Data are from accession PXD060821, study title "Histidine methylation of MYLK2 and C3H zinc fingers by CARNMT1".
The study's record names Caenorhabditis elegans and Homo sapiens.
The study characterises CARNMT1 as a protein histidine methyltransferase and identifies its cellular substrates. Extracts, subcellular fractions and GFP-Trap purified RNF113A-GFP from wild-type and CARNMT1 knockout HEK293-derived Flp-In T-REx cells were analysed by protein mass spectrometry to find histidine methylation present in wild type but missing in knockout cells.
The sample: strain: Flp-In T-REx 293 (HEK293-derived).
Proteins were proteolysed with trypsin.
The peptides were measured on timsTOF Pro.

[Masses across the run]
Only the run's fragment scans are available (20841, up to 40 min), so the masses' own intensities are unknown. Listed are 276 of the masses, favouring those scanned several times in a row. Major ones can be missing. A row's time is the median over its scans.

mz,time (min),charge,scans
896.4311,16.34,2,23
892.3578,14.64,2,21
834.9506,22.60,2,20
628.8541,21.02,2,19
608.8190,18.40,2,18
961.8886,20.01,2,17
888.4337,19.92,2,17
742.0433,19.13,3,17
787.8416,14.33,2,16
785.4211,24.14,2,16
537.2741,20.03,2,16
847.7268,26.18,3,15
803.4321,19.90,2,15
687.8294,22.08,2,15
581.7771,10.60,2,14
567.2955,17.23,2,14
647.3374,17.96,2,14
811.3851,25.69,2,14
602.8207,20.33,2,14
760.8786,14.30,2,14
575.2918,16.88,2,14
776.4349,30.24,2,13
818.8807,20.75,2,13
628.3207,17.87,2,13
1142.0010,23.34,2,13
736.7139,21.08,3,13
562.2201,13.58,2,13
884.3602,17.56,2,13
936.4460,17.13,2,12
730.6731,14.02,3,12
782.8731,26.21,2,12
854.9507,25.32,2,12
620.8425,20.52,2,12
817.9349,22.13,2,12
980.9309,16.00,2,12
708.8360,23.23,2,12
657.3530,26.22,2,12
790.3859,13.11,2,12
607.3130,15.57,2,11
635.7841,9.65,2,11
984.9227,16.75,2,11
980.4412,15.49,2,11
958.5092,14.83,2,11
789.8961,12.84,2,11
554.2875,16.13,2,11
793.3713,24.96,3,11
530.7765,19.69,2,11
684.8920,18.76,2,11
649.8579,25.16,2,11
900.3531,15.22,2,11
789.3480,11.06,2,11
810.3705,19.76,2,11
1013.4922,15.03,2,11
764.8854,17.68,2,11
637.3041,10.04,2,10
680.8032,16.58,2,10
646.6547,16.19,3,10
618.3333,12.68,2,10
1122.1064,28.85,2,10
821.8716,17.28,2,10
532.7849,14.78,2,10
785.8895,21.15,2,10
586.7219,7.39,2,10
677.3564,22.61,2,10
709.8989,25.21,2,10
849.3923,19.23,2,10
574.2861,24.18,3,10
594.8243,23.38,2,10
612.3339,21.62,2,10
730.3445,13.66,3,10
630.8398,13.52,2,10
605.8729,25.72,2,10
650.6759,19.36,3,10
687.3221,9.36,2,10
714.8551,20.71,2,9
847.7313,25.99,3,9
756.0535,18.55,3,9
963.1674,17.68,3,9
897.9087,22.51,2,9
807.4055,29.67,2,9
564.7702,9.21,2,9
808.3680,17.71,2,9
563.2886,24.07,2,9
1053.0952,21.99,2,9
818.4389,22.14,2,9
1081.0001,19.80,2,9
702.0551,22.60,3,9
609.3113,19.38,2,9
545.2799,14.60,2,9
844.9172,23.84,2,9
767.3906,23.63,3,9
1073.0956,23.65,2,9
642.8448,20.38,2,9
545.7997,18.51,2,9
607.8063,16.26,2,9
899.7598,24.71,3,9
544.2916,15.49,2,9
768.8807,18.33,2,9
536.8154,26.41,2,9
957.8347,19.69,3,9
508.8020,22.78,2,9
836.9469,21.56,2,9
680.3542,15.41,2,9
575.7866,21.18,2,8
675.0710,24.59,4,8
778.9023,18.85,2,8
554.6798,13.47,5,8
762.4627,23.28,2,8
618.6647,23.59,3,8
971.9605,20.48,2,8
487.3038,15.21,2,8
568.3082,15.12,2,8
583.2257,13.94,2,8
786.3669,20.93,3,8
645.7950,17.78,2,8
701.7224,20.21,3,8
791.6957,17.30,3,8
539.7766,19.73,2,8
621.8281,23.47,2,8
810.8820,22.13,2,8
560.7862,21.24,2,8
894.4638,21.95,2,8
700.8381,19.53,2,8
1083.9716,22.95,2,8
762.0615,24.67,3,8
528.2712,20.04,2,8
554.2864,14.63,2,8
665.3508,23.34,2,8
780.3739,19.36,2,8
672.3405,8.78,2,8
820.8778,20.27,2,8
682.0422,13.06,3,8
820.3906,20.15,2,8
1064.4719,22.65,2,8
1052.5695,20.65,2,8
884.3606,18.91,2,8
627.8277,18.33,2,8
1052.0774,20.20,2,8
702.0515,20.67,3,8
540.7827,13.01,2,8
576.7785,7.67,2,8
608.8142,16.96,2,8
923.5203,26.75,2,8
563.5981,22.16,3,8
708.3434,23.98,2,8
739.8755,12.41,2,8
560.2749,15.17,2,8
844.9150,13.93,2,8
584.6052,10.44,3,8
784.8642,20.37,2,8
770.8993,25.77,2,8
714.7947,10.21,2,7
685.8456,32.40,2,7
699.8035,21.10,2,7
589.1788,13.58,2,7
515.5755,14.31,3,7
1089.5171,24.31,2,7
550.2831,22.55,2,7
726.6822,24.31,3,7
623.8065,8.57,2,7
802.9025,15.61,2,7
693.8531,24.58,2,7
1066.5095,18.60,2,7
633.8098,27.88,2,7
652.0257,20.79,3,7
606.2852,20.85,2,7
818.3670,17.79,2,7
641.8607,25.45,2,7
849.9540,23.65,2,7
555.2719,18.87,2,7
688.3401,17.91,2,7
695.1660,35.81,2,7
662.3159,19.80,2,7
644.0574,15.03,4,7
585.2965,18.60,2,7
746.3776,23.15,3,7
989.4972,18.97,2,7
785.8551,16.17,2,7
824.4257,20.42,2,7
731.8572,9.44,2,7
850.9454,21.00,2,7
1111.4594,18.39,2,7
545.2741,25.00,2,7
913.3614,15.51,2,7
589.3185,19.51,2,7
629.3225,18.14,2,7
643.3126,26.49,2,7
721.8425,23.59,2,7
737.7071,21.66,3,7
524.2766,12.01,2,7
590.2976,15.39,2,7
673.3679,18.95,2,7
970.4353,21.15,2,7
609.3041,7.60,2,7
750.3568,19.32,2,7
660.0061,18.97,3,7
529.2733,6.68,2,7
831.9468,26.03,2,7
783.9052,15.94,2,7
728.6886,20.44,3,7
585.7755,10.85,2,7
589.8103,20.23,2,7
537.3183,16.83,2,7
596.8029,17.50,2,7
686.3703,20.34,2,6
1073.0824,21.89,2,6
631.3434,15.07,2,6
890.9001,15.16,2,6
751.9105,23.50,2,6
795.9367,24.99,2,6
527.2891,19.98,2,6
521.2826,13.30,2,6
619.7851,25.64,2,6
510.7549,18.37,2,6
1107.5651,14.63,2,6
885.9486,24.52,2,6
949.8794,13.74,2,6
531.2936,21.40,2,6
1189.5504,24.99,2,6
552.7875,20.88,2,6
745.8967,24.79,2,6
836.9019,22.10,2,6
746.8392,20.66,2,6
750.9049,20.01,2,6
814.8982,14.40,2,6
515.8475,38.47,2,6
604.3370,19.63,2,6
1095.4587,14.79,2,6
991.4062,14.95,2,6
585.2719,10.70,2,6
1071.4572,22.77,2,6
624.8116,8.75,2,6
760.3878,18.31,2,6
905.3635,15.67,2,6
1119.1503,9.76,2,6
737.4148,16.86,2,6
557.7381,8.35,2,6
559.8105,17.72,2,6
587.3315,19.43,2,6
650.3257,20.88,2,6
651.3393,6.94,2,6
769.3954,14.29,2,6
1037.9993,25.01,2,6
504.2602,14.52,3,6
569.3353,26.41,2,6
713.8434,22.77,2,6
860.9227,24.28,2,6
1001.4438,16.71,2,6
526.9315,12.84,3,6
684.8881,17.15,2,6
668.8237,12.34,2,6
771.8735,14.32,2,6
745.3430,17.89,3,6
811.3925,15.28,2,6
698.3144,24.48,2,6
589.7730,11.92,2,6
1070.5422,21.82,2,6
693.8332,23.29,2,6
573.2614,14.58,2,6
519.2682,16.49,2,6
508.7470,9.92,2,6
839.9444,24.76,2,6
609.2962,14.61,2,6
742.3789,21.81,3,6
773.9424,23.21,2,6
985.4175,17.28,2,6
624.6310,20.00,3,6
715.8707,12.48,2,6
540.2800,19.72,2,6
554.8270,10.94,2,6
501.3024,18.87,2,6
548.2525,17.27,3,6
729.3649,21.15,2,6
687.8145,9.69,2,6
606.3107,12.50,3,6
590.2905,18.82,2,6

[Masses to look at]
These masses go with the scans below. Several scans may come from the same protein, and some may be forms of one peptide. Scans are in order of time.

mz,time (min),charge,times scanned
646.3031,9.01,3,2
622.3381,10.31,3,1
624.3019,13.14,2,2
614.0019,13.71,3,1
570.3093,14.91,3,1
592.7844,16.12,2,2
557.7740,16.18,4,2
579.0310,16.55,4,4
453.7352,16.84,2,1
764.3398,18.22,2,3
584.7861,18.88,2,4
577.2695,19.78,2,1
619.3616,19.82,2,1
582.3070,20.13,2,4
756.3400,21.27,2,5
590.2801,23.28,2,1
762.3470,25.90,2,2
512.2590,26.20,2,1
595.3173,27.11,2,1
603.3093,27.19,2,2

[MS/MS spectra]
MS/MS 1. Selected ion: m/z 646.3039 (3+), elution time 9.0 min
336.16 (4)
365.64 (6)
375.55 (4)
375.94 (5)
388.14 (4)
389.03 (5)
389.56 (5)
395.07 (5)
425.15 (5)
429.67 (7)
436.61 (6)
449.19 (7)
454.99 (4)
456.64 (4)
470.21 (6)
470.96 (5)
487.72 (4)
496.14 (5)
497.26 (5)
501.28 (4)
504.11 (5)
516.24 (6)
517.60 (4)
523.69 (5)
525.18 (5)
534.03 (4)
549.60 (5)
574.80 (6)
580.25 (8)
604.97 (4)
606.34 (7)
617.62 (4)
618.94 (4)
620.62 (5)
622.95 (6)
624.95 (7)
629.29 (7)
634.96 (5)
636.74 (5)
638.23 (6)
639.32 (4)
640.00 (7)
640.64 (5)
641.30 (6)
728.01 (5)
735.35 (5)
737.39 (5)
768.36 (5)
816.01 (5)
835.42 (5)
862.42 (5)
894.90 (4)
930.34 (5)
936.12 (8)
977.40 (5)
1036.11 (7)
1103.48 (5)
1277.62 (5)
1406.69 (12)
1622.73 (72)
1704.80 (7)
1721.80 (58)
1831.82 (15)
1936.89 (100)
ID: SQVSEEEGKEVESDKEK
Confidence: 99%
From: Protein 4.1 (EPB41, P11171, Homo sapiens)
Peak identities: 735.35: y6, 574.80: y10^2, 1277.62: y11, 639.32: y11^2, 768.36: y13^2, 1622.73: y14, 1721.80: y15, 487.72: b9^2, 1103.48: b10, 1704.80: y15-NH3, 1831.82: y16-H2O, 640.64: precursor-NH3^3, 1936.89: precursor, 388.14: internal EEE

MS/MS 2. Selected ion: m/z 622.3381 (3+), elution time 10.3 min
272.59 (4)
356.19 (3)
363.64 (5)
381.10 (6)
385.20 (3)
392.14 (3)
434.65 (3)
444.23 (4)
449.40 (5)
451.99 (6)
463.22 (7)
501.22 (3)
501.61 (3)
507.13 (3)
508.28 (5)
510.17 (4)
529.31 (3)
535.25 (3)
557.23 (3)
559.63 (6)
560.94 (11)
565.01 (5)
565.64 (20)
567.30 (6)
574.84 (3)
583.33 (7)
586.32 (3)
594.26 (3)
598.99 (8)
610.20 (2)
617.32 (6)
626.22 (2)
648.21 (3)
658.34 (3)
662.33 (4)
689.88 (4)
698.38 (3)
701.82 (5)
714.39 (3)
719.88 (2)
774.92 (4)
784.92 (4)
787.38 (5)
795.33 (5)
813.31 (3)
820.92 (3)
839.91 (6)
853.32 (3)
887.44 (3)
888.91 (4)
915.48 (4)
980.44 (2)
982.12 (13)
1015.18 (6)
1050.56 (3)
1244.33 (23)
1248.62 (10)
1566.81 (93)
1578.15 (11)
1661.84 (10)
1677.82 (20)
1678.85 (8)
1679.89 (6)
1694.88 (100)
ID: AVQSTINHVKEERPEK
Confidence: 99%
From: E3 SUMO-protein ligase NSE2 (NSMCE2, Q96MF7, Homo sapiens)
Peak identities: 529.31: y4, 658.34: y5, 787.38: y6, 915.48: y7, 689.88: y11^2, 1566.81: y13, 1694.88: y14, 714.39: b7, 567.30: y9-H2O^2, 1248.62: y10-NH3, 774.92: y13-H2O^2, 1677.82: y14-NH3

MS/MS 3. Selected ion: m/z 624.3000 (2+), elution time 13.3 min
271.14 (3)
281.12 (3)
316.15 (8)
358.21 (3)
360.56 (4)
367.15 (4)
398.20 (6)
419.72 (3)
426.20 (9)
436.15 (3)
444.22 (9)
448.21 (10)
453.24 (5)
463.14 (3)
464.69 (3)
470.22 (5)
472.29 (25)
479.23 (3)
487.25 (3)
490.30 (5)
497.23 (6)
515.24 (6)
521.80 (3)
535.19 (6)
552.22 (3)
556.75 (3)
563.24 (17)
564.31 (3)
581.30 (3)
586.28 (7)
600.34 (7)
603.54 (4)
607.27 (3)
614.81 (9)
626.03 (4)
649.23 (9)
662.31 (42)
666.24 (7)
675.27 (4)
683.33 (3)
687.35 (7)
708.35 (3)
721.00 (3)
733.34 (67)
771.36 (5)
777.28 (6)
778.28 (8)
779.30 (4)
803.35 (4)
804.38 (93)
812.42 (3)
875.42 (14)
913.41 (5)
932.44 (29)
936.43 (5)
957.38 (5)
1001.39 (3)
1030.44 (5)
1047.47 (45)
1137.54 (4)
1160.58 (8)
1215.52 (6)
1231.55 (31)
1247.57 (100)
ID: SLDGAAAVDSADR
Confidence: 99%
From: Protein 4.1 (EPB41, P11171, Homo sapiens)
Peak identities: 448.21: y4, 563.24: y5, 662.31: y6, 733.34: y7, 804.38: y8, 875.42: y9, 932.44: y10, 1047.47: y11, 316.15: b3, 515.24: b6, 586.28: b7, 1030.44: y11-NH3, 426.20: b5-H2O, 497.23: b6-H2O, 487.25: a6, 271.14: internal GAAA

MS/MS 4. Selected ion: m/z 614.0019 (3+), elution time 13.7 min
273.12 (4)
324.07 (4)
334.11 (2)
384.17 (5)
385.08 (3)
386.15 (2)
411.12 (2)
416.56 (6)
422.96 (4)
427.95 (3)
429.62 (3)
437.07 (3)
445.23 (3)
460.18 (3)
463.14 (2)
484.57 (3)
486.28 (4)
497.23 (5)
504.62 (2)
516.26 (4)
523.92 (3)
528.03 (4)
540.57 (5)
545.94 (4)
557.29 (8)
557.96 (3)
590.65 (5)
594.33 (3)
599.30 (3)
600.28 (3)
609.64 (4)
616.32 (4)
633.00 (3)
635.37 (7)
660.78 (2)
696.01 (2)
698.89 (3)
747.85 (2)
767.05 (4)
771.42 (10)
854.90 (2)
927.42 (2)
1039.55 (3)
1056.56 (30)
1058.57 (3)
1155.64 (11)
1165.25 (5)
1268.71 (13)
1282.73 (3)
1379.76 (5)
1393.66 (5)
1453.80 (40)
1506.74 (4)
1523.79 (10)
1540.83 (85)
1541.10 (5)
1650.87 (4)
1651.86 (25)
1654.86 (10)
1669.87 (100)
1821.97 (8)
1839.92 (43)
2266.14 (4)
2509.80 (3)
ID: AVESGQLVSVHEKESIK
Confidence: 90%
From: rRNA-processing protein UTP23 homolog (UTP23, Q9BRU9, Homo sapiens)
Peak identities: 1056.56: y9, 1155.64: y10, 1268.71: y11, 698.89: y12^2, 1453.80: y13, 1540.83: y14, 1669.87: y15, 557.29: y15^3, 1379.76: y12-NH3, 1523.79: y14-NH3, 1651.86: y15-H2O, 273.12: internal SGQ

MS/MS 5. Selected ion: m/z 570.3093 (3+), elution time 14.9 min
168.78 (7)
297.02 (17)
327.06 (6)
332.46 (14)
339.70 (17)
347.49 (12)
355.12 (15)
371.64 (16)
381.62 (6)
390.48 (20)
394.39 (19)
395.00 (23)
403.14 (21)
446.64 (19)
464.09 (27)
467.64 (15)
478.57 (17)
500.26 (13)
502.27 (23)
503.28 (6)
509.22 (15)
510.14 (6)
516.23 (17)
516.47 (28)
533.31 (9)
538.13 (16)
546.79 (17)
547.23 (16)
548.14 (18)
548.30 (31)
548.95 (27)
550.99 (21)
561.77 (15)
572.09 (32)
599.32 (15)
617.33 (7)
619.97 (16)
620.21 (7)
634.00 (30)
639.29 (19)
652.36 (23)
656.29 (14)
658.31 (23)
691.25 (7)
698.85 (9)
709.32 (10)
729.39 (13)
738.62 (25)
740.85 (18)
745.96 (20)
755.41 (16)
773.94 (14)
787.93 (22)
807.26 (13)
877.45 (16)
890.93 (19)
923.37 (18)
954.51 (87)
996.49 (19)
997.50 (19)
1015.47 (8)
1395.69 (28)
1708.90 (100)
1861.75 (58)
ID: KAIHEVFEVGVTSHR
Confidence: 90%
From: Ras-related GTP-binding protein C (RRAGC, Q9HB90, Homo sapiens)
Peak identities: 500.26: y4, 599.32: y5, 755.41: y7, 698.85: y12^2, 339.70: b6^2, 954.51: b8, 546.79: b10-H2O^2, 1708.90: precursor

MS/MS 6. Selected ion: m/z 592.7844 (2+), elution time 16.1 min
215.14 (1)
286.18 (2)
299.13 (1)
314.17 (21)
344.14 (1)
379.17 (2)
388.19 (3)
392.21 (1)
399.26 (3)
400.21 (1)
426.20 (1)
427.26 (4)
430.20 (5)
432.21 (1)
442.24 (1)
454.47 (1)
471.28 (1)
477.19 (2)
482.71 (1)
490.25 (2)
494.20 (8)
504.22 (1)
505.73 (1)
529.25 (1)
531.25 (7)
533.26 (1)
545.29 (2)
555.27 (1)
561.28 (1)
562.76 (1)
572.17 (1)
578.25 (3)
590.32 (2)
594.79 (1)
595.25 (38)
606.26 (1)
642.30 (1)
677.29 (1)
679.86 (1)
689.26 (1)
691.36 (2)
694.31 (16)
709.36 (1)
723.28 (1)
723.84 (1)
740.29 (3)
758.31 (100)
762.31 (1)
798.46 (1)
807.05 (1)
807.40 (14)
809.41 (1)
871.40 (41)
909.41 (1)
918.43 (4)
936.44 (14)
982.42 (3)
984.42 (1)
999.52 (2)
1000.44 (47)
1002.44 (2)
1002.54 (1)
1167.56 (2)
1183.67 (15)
ID: AIEIYTDM(ox)GR
Confidence: 99%
From: Alpha-soluble NSF attachment protein (NAPA, P54920, Homo sapiens)
Peak identities: 379.17: y3, 494.20: y4, 595.25: y5, 758.31: y6, 871.40: y7, 1000.44: y8, 314.17: b3, 427.26: b4, 590.32: b5, 691.36: b6, 430.20: y4-CH4SO, 531.25: y5-CH4SO, 694.31: y6-CH4SO, 740.29: y6-H2O, 807.40: y7-CH4SO, 936.44: y8-CH4SO, 982.42: y8-H2O, 286.18: a3

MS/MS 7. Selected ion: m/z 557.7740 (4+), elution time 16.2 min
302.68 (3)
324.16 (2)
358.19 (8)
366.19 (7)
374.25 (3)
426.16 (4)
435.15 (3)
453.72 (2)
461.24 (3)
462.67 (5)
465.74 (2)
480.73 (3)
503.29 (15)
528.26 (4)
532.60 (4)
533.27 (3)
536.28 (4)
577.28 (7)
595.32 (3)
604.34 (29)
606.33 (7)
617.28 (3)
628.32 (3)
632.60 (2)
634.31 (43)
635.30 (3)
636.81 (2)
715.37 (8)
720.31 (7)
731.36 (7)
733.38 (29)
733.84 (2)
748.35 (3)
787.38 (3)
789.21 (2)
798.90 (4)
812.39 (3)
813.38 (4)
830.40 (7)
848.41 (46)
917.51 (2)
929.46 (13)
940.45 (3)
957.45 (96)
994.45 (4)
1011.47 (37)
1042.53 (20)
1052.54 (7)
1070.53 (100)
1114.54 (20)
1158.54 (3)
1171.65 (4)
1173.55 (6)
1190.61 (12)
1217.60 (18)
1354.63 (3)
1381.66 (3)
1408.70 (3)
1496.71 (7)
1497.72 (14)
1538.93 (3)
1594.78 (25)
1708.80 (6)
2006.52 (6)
ID: RPEHGGPPELFYDETEARK
Confidence: 99%
From: 18S rRNA (guanine-N(7))-methyltransferase (BUD23, O43709, Homo sapiens)
Peak identities: 374.25: y3, 503.29: y4, 604.34: y5, 302.68: y5^2, 733.38: y6, 848.41: y7, 1011.47: y8, 1158.54: y9, 1497.72: y12, 1594.78: y13, 1708.80: y15, 577.28: b5, 634.31: b6, 731.36: b7, 366.19: b7^2, 957.45: b9, 1070.53: b10, 1217.60: b11, 748.35: b13^2, 715.37: y6-H2O, 358.19: y6-H2O^2, 830.40: y7-H2O, 994.45: y8-NH3, 617.28: b6-NH3, 1052.54: b10-H2O, 929.46: a9, 1114.54: precursor^2, 324.16: internal PPE

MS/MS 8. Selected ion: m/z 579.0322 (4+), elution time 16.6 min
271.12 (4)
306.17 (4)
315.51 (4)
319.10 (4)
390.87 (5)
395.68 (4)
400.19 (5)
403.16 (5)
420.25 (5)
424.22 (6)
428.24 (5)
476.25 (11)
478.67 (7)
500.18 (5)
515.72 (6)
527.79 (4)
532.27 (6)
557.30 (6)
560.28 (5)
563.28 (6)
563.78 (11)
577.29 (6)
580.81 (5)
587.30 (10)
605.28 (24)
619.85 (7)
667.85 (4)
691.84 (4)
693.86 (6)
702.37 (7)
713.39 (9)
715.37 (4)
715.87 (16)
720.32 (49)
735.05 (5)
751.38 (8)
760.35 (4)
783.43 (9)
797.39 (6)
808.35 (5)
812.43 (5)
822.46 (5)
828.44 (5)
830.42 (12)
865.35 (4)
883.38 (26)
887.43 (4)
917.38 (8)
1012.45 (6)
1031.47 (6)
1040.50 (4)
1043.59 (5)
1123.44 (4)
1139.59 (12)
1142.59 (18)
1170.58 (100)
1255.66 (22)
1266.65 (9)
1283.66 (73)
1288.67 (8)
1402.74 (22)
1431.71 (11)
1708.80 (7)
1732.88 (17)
ID: GRRPEHGGPPELFYDETEAR
Confidence: 90%
From: 18S rRNA (guanine-N(7))-methyltransferase (BUD23, O43709, Homo sapiens)
Peak identities: 476.25: y4, 605.28: y5, 720.32: y6, 883.38: y7, 515.72: y8^2, 424.22: b8^2, 1170.58: b11, 390.87: b11^3, 1283.66: b12, 715.87: b13^2, 797.39: b14^2, 1708.80: b15, 865.35: y7-H2O, 1012.45: y8-H2O, 715.37: b6-H2O, 577.29: b11-NH3^2, 1266.65: b12-NH3, 1255.66: a12

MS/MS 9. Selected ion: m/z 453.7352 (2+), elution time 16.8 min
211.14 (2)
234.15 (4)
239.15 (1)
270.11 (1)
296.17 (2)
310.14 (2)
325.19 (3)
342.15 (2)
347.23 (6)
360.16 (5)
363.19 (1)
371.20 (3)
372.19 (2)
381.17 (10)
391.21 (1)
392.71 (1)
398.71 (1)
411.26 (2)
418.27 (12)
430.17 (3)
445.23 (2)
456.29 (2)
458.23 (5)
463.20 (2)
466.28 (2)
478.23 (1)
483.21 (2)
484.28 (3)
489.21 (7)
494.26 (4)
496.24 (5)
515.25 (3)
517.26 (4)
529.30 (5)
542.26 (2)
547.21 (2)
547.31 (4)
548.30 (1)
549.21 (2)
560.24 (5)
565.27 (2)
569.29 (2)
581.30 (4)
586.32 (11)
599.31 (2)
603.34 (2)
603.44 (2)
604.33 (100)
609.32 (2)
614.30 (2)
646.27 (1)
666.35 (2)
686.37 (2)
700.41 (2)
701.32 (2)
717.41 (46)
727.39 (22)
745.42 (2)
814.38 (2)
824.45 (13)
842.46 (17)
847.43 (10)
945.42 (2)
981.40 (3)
ID: DLMEAISK
Confidence: 90%
From: Ubiquitin carboxyl-terminal hydrolase 35 (USP35, Q9P2H5, Homo sapiens)
Peak identities: 234.15: y2, 347.23: y3, 418.27: y4, 547.31: y5, 360.16: b3, 489.21: b4, 560.24: b5, 529.30: y5-H2O, 342.15: b3-H2O, 445.23: precursor-NH3^2

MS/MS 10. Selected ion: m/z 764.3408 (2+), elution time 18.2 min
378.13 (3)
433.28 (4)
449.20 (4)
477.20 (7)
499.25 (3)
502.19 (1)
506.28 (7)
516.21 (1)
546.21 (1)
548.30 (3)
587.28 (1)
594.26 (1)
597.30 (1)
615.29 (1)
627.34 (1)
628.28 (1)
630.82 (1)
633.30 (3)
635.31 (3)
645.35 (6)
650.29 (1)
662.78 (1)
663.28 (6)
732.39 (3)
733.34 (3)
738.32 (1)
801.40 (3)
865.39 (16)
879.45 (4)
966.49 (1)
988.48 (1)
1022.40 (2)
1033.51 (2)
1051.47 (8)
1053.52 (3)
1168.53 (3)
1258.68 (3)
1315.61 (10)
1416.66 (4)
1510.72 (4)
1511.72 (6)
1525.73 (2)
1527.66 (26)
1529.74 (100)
ID: FDDVWPM(ox)DPHPR
Confidence: 90%
From: HCLS1-associated protein X-1 (HAX1, O00165, Homo sapiens)
Peak identities: 506.28: y4, 865.39: y7, 1051.47: y8, 633.30: y10^2, 378.13: b3, 477.20: b4, 663.28: b5, 1022.40: b8, 801.40: y7-CH4SO, 449.20: a4, 1527.66: precursor

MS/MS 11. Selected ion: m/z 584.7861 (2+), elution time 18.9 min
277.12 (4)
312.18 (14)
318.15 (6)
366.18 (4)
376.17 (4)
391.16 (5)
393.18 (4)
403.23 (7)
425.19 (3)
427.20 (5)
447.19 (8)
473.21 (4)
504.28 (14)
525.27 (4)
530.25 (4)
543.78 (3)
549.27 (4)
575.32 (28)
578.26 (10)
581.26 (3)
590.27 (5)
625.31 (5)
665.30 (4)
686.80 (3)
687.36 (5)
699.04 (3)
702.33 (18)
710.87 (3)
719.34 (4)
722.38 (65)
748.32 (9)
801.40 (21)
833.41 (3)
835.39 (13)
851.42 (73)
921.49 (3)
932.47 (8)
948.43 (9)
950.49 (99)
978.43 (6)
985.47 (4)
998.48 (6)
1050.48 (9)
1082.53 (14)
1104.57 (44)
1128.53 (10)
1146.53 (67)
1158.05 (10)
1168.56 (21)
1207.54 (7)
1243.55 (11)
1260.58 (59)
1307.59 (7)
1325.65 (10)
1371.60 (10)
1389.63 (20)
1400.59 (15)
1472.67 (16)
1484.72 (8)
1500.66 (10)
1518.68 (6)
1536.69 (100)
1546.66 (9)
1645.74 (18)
ID: AM(ox)VEFATLDR
Confidence: 99%
From: E3 SUMO-protein ligase NSE2 (NSMCE2, Q96MF7, Homo sapiens)
Peak identities: 403.23: y3, 504.28: y4, 575.32: y5, 722.38: y6, 851.42: y7, 950.49: y8, 549.27: y9^2, 318.15: b3, 447.19: b4, 665.30: b6, 833.41: y7-H2O, 932.47: y8-H2O, 748.32: b7-H2O
Further peaks fit a co-eluting peptide: NVFENPTM(ox)VQFDHR (3+), giving 312.18: y2, 427.20: y3, 702.33: y5, 801.40: y6, 1260.58: y10, 1389.63: y11, 1536.69: y12

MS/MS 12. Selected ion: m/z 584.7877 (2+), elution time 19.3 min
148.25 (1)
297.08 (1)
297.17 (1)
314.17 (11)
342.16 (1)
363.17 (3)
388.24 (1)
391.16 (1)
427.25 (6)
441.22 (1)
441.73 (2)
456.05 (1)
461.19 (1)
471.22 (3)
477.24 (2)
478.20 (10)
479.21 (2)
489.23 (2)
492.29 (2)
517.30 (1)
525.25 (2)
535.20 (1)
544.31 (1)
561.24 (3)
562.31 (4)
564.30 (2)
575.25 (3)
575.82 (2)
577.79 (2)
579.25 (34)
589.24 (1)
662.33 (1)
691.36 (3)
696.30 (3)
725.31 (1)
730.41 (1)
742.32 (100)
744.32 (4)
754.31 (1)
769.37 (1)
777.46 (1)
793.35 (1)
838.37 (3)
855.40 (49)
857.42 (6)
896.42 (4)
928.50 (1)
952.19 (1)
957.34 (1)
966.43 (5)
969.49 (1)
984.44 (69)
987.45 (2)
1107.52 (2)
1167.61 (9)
Compared with scan 6, this peptide measures about 15.99 Da lighter. Shared peaks include that scan's b3, b4 and b6. Moved by the same mass: scan 6's y4 to 478.20, y5 to 579.25, y6 to 742.32, y7 to 855.40, y8 to 984.44.
ID: AIEIYTDMGR
Confidence: 99%
From: Alpha-soluble NSF attachment protein (NAPA, P54920, Homo sapiens)
Peak identities: 478.20: y4, 579.25: y5, 742.32: y6, 855.40: y7, 984.44: y8, 314.17: b3, 427.25: b4, 691.36: b6, 561.24: y5-H2O, 838.37: y7-NH3, 966.43: y8-H2O

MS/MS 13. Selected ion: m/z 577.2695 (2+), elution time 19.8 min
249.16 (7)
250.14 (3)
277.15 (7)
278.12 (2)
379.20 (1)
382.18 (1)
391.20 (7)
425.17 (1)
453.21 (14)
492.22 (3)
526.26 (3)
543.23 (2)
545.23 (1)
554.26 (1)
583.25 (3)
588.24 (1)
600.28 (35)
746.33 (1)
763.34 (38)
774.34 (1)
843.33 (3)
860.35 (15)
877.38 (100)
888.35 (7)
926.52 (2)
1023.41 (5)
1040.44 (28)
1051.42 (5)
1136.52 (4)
ID: LYNYFYDR
Confidence: 99%
From: Aurora kinase B (AURKB, Q96GD4, Homo sapiens)
Peak identities: 453.21: y3, 600.28: y4, 763.34: y5, 382.18: y5^2, 877.38: y6, 1040.44: y7, 277.15: b2, 391.20: b3, 554.26: b4, 583.25: y4-NH3, 860.35: y6-NH3, 1023.41: y7-NH3, 249.16: a2, 526.26: a4

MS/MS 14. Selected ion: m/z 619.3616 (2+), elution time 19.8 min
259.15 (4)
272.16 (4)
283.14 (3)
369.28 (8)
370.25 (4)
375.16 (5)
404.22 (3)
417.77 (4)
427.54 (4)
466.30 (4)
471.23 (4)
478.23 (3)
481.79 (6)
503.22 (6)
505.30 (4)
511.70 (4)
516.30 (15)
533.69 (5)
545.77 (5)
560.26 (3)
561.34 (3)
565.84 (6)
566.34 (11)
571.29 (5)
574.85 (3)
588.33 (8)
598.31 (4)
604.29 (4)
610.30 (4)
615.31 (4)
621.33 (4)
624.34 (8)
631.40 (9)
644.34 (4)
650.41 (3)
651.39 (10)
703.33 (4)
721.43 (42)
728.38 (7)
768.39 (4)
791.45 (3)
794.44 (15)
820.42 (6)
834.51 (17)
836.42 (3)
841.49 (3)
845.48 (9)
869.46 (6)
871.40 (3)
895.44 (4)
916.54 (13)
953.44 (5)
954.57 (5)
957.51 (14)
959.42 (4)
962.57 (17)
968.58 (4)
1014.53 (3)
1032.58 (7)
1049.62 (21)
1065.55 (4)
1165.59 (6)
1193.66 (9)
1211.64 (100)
ID: RVLPPSALQSVA
Confidence: 98%
From: Aurora kinase B (AURKB, Q96GD4, Homo sapiens)
Peak identities: 588.33: y6, 869.46: y9, 650.41: b6, 721.43: b7, 834.51: b8, 417.77: b8^2, 962.57: b9, 481.79: b9^2, 1049.62: b10, 574.85: b11^2, 1032.58: b10-NH3, 516.30: b10-H2O^2, 565.84: b11-H2O^2, 272.16: internal SAL

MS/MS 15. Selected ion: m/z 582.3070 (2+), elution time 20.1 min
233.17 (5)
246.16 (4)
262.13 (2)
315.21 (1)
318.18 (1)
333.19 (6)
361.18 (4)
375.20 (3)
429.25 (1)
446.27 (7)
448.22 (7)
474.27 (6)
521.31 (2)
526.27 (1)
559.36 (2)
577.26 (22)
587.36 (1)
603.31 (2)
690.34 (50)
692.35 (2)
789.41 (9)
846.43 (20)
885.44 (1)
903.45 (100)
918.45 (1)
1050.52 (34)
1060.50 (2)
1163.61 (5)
ID: IFGGVLESDAR
Confidence: 99%
From: HCLS1-associated protein X-1 (HAX1, O00165, Homo sapiens)
Peak identities: 246.16: y2, 361.18: y3, 448.22: y4, 577.26: y5, 690.34: y6, 789.41: y7, 846.43: y8, 903.45: y9, 1050.52: y10, 318.18: b3, 375.20: b4, 474.27: b5, 587.36: b6, 918.45: b9, 885.44: y9-H2O, 233.17: a2, 446.27: a5, 559.36: a6, 1163.61: precursor

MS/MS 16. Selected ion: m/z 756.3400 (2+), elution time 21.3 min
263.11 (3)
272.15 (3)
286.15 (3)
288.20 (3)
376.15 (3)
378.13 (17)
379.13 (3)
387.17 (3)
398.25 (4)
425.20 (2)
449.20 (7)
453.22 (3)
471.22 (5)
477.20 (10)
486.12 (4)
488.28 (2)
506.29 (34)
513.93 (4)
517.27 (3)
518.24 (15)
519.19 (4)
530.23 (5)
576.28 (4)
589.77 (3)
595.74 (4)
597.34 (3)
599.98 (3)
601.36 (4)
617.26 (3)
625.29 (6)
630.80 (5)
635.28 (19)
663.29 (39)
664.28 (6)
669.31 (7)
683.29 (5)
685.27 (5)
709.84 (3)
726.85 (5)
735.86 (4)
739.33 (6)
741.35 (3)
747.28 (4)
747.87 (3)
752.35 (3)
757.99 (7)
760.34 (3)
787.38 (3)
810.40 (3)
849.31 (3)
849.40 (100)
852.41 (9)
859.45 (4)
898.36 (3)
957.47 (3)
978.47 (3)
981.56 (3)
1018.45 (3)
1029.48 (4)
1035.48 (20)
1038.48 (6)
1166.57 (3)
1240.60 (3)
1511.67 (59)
Against scan 10, the neutral mass is about 16.00 Da lighter. Recurring here: scan 10's b3, b4, b5 and y4. Moved by the same mass, divided by the ion's charge: that scan's y7 to 849.40, y8 to 1035.48, y10^2 to 625.29.
ID: FDDVWPMDPHPR
Confidence: 99%
From: HCLS1-associated protein X-1 (HAX1, O00165, Homo sapiens)
Peak identities: 506.29: y4, 752.35: y6, 849.40: y7, 425.20: y7^2, 1035.48: y8, 518.24: y8^2, 625.29: y10^2, 378.13: b3, 477.20: b4, 663.29: b5, 760.34: b6, 1018.45: y8-NH3, 449.20: a4, 1511.67: precursor, 286.15: internal VW

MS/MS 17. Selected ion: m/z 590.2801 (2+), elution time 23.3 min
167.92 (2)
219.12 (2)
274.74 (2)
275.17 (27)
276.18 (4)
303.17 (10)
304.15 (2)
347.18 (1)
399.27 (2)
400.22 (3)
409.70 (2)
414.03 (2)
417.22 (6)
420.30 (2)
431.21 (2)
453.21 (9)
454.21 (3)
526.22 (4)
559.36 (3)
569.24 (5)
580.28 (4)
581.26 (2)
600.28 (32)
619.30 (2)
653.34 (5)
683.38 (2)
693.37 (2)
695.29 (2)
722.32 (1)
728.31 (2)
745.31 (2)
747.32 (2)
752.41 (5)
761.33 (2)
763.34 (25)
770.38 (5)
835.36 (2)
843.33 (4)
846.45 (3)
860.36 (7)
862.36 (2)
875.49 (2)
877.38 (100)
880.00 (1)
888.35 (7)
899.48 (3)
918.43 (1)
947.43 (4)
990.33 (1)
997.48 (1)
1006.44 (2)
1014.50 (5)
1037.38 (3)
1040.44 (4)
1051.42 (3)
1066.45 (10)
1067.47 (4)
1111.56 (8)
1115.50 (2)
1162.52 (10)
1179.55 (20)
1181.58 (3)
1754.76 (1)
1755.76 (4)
Compared with scan 13, this peptide measures about 26.02 Da heavier. The peaks in common include scan 13's y3, y4, y5, y6 and y7. Shifted by that mass: that scan's b2 to 303.17, b3 to 417.22, b4 to 580.28.
ID: (+26)-LYNYFYDR
Confidence: 75%
From: Aurora kinase B (AURKB, Q96GD4, Homo sapiens), if the peptide is right
Peak identities: 453.21: y3, 600.28: y4, 763.34: y5, 877.38: y6, 1040.44: y7, 303.17: b2, 417.22: b3, 580.28: b4, 860.36: y6-NH3, 275.17: a2, 581.26: precursor-H2O^2, 1179.55: precursor

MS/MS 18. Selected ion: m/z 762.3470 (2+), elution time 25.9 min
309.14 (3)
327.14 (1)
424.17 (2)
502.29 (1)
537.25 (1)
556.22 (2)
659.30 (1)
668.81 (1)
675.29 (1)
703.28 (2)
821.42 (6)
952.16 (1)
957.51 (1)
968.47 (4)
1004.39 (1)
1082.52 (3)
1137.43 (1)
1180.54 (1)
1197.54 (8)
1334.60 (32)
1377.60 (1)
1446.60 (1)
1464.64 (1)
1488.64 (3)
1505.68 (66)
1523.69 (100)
ID: (ac)-FHDNFGFDDLVR
Confidence: 85%
From: HCLS1-associated protein X-1 (HAX1, O00165, Homo sapiens)
Peak identities: 502.29: y4, 821.42: y7, 968.47: y8, 1082.52: y9, 1197.54: y10, 1334.60: y11, 327.14: b2, 556.22: b4, 703.28: b5, 1137.43: b9, 675.29: b11^2, 1180.54: y10-NH3, 659.30: y11-NH3^2, 309.14: b2-H2O, 424.17: b3-H2O, 1004.39: b8-H2O, 1523.69: precursor

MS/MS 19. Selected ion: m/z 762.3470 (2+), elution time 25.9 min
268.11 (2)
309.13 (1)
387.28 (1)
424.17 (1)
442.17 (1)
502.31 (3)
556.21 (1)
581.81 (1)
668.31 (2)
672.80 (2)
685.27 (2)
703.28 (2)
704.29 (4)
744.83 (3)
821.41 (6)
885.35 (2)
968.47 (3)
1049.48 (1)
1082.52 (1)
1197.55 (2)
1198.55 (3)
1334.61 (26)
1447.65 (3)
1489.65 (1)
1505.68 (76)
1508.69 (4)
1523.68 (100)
The same precursor as scan 18 and at about the same time. The peaks in common include scan 18's b4, b5, y7, y8, y9, y10 and y11.
ID: (ac)-FHDNFGFDDLVR
Confidence: 85%
From: HCLS1-associated protein X-1 (HAX1, O00165, Homo sapiens)
Peak identities: 387.28: y3, 502.31: y4, 821.41: y7, 968.47: y8, 1082.52: y9, 1197.55: y10, 1334.61: y11, 442.17: b3, 556.21: b4, 703.28: b5, 309.13: b2-H2O, 424.17: b3-H2O, 685.27: b5-H2O, 1523.68: precursor, 1198.55: y10 iso1

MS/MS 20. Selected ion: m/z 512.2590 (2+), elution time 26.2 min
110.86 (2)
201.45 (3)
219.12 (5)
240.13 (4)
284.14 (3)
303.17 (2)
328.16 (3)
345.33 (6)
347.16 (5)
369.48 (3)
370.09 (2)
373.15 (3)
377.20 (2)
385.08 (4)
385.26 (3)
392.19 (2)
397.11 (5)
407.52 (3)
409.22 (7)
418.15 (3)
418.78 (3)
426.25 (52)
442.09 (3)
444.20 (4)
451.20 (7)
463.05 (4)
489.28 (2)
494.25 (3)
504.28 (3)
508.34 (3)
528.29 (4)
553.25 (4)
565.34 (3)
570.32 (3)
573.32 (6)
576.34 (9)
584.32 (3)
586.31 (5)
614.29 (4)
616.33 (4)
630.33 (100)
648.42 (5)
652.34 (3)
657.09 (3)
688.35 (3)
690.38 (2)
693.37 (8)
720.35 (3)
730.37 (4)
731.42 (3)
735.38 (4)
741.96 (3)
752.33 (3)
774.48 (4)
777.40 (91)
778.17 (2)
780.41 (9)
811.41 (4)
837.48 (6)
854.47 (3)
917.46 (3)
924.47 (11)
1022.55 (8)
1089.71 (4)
ID: (ac)-GFFGFPGPR
Confidence: 90%
From: HCLS1-associated protein X-1 (HAX1, O00165, Homo sapiens)
Peak identities: 426.25: y4, 573.32: y5, 630.33: y6, 777.40: y7, 924.47: y8, 451.20: b4, 752.33: b7, 409.22: y4-NH3, 219.12: a2

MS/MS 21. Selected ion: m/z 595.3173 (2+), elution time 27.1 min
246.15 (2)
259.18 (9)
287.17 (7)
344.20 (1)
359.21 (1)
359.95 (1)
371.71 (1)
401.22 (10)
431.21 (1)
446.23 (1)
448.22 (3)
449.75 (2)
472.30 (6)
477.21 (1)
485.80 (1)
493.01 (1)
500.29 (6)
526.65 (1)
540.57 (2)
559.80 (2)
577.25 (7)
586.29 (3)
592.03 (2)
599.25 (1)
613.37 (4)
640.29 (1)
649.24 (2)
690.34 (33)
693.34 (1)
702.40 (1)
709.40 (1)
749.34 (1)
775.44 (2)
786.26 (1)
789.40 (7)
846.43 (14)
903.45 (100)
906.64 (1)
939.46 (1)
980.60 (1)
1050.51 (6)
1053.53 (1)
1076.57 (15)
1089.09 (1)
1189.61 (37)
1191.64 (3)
Against scan 15, the neutral mass is about 26.02 Da heavier. The peaks in common include scan 15's y2, y4, y5, y6, y7, y8, y9 and y10. Moved by the same mass: that scan's b3 to 344.20, b4 to 401.22, b5 to 500.29, b6 to 613.37.
ID: (+26)-IFGGVLESDAR
Confidence: 85%
From: HCLS1-associated protein X-1 (HAX1, O00165, Homo sapiens)
Peak identities: 246.15: y2, 448.22: y4, 577.25: y5, 690.34: y6, 789.40: y7, 846.43: y8, 903.45: y9, 1050.51: y10, 287.17: b2, 344.20: b3, 401.22: b4, 500.29: b5, 613.37: b6, 259.18: a2, 1189.61: precursor

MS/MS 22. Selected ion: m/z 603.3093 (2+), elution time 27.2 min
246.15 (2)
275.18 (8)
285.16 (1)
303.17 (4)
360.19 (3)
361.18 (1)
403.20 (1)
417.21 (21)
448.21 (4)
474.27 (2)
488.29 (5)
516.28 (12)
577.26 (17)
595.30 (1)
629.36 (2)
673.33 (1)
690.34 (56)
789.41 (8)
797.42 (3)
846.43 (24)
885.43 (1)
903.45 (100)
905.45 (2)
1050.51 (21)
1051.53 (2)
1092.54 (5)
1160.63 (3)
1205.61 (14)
Relative to scan 15, the neutral mass is about 42.00 Da heavier. The peaks in common include that scan's y3, y4, y5, y6, y7, y8, y9 and y10. Shifted by that mass: scan 15's b3 to 360.19, b4 to 417.21, b5 to 516.28, b6 to 629.36.
ID: (ac)-IFGGVLESDAR
Confidence: 85%
From: HCLS1-associated protein X-1 (HAX1, O00165, Homo sapiens)
Peak identities: 246.15: y2, 361.18: y3, 448.21: y4, 577.26: y5, 690.34: y6, 789.41: y7, 846.43: y8, 903.45: y9, 1050.51: y10, 303.17: b2, 360.19: b3, 417.21: b4, 516.28: b5, 629.36: b6, 885.43: y9-H2O, 285.16: b2-H2O, 275.18: a2, 488.29: a5, 1205.61: precursor

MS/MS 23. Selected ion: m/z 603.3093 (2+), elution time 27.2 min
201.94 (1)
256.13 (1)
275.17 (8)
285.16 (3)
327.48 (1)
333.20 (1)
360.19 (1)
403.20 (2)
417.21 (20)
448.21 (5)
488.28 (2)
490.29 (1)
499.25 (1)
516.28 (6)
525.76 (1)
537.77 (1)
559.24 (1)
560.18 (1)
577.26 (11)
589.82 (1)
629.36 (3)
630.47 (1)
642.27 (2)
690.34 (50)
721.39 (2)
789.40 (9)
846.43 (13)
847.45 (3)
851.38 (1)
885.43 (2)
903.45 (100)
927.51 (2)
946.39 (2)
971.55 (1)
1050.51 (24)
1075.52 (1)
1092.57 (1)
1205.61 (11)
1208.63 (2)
Same precursor as scan 22 and at about the same time. Shared peaks include that scan's b6, y4, y5, y6, y7, y8, y9 and y10.
ID: (ac)-IFGGVLESDAR
Confidence: 85%
From: HCLS1-associated protein X-1 (HAX1, O00165, Homo sapiens)
Peak identities: 448.21: y4, 577.26: y5, 690.34: y6, 789.40: y7, 846.43: y8, 903.45: y9, 1050.51: y10, 525.76: y10^2, 360.19: b3, 417.21: b4, 516.28: b5, 629.36: b6, 559.24: y5-H2O, 885.43: y9-H2O, 285.16: b2-H2O, 275.17: a2, 488.28: a5, 1205.61: precursor

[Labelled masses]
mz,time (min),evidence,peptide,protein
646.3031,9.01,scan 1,SQVSEEEGKEVESDKEK,EPB41
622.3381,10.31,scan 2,AVQSTINHVKEERPEK,NSMCE2
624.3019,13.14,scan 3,SLDGAAAVDSADR,EPB41
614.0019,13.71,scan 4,AVESGQLVSVHEKESIK,UTP23
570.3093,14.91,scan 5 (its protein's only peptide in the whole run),KAIHEVFEVGVTSHR,RRAGC (rests on one peptide)
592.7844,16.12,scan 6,AIEIYTDM(ox)GR,NAPA
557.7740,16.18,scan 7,RPEHGGPPELFYDETEARK,BUD23
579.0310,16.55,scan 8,GRRPEHGGPPELFYDETEAR,BUD23
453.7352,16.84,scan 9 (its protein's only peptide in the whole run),DLMEAISK,USP35 (rests on one peptide)
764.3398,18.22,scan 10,FDDVWPM(ox)DPHPR,HAX1
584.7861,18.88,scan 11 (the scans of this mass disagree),AM(ox)VEFATLDR,NSMCE2
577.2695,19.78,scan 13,LYNYFYDR,AURKB
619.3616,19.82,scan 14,RVLPPSALQSVA,AURKB
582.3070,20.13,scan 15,IFGGVLESDAR,HAX1
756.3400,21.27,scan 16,FDDVWPMDPHPR,HAX1
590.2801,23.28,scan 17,(+26)-LYNYFYDR (uncertain),"AURKB, if the peptide is right"
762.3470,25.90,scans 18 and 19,(ac)-FHDNFGFDDLVR,HAX1
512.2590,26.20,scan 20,(ac)-GFFGFPGPR,HAX1
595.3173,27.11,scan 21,(+26)-IFGGVLESDAR,HAX1
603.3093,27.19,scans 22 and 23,(ac)-IFGGVLESDAR,HAX1

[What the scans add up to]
- Scans 1 and 3: 2 peptides of Protein 4.1 (EPB41, P11171, Homo sapiens). These scans cover residues 92-108 and 542-554 of its 864 residues.
- Scans 2 and 11: 2 peptides of E3 SUMO-protein ligase NSE2 (NSMCE2, Q96MF7, Homo sapiens). These scans cover residues 64-73 and 81-96 of its 247 residues.
- Scans 7 and 8: 2 peptides of 18S rRNA (guanine-N(7))-methyltransferase (BUD23, O43709, Homo sapiens). These scans cover residues 5-25 of its 281 residues.
- Scans 10, 15, 16, 18, 19, 20, 21, 22 and 23: 4 peptides of HCLS1-associated protein X-1 (HAX1, O00165, Homo sapiens). These scans cover residues 9-17, 75-86, 140-150 and 169-180 of its 279 residues.
- Scans 13 and 14: 2 peptides of Aurora kinase B (AURKB, Q96GD4, Homo sapiens). These scans cover residues 140-147 and 333-344 of its 344 residues. Scan 17 may belong here too.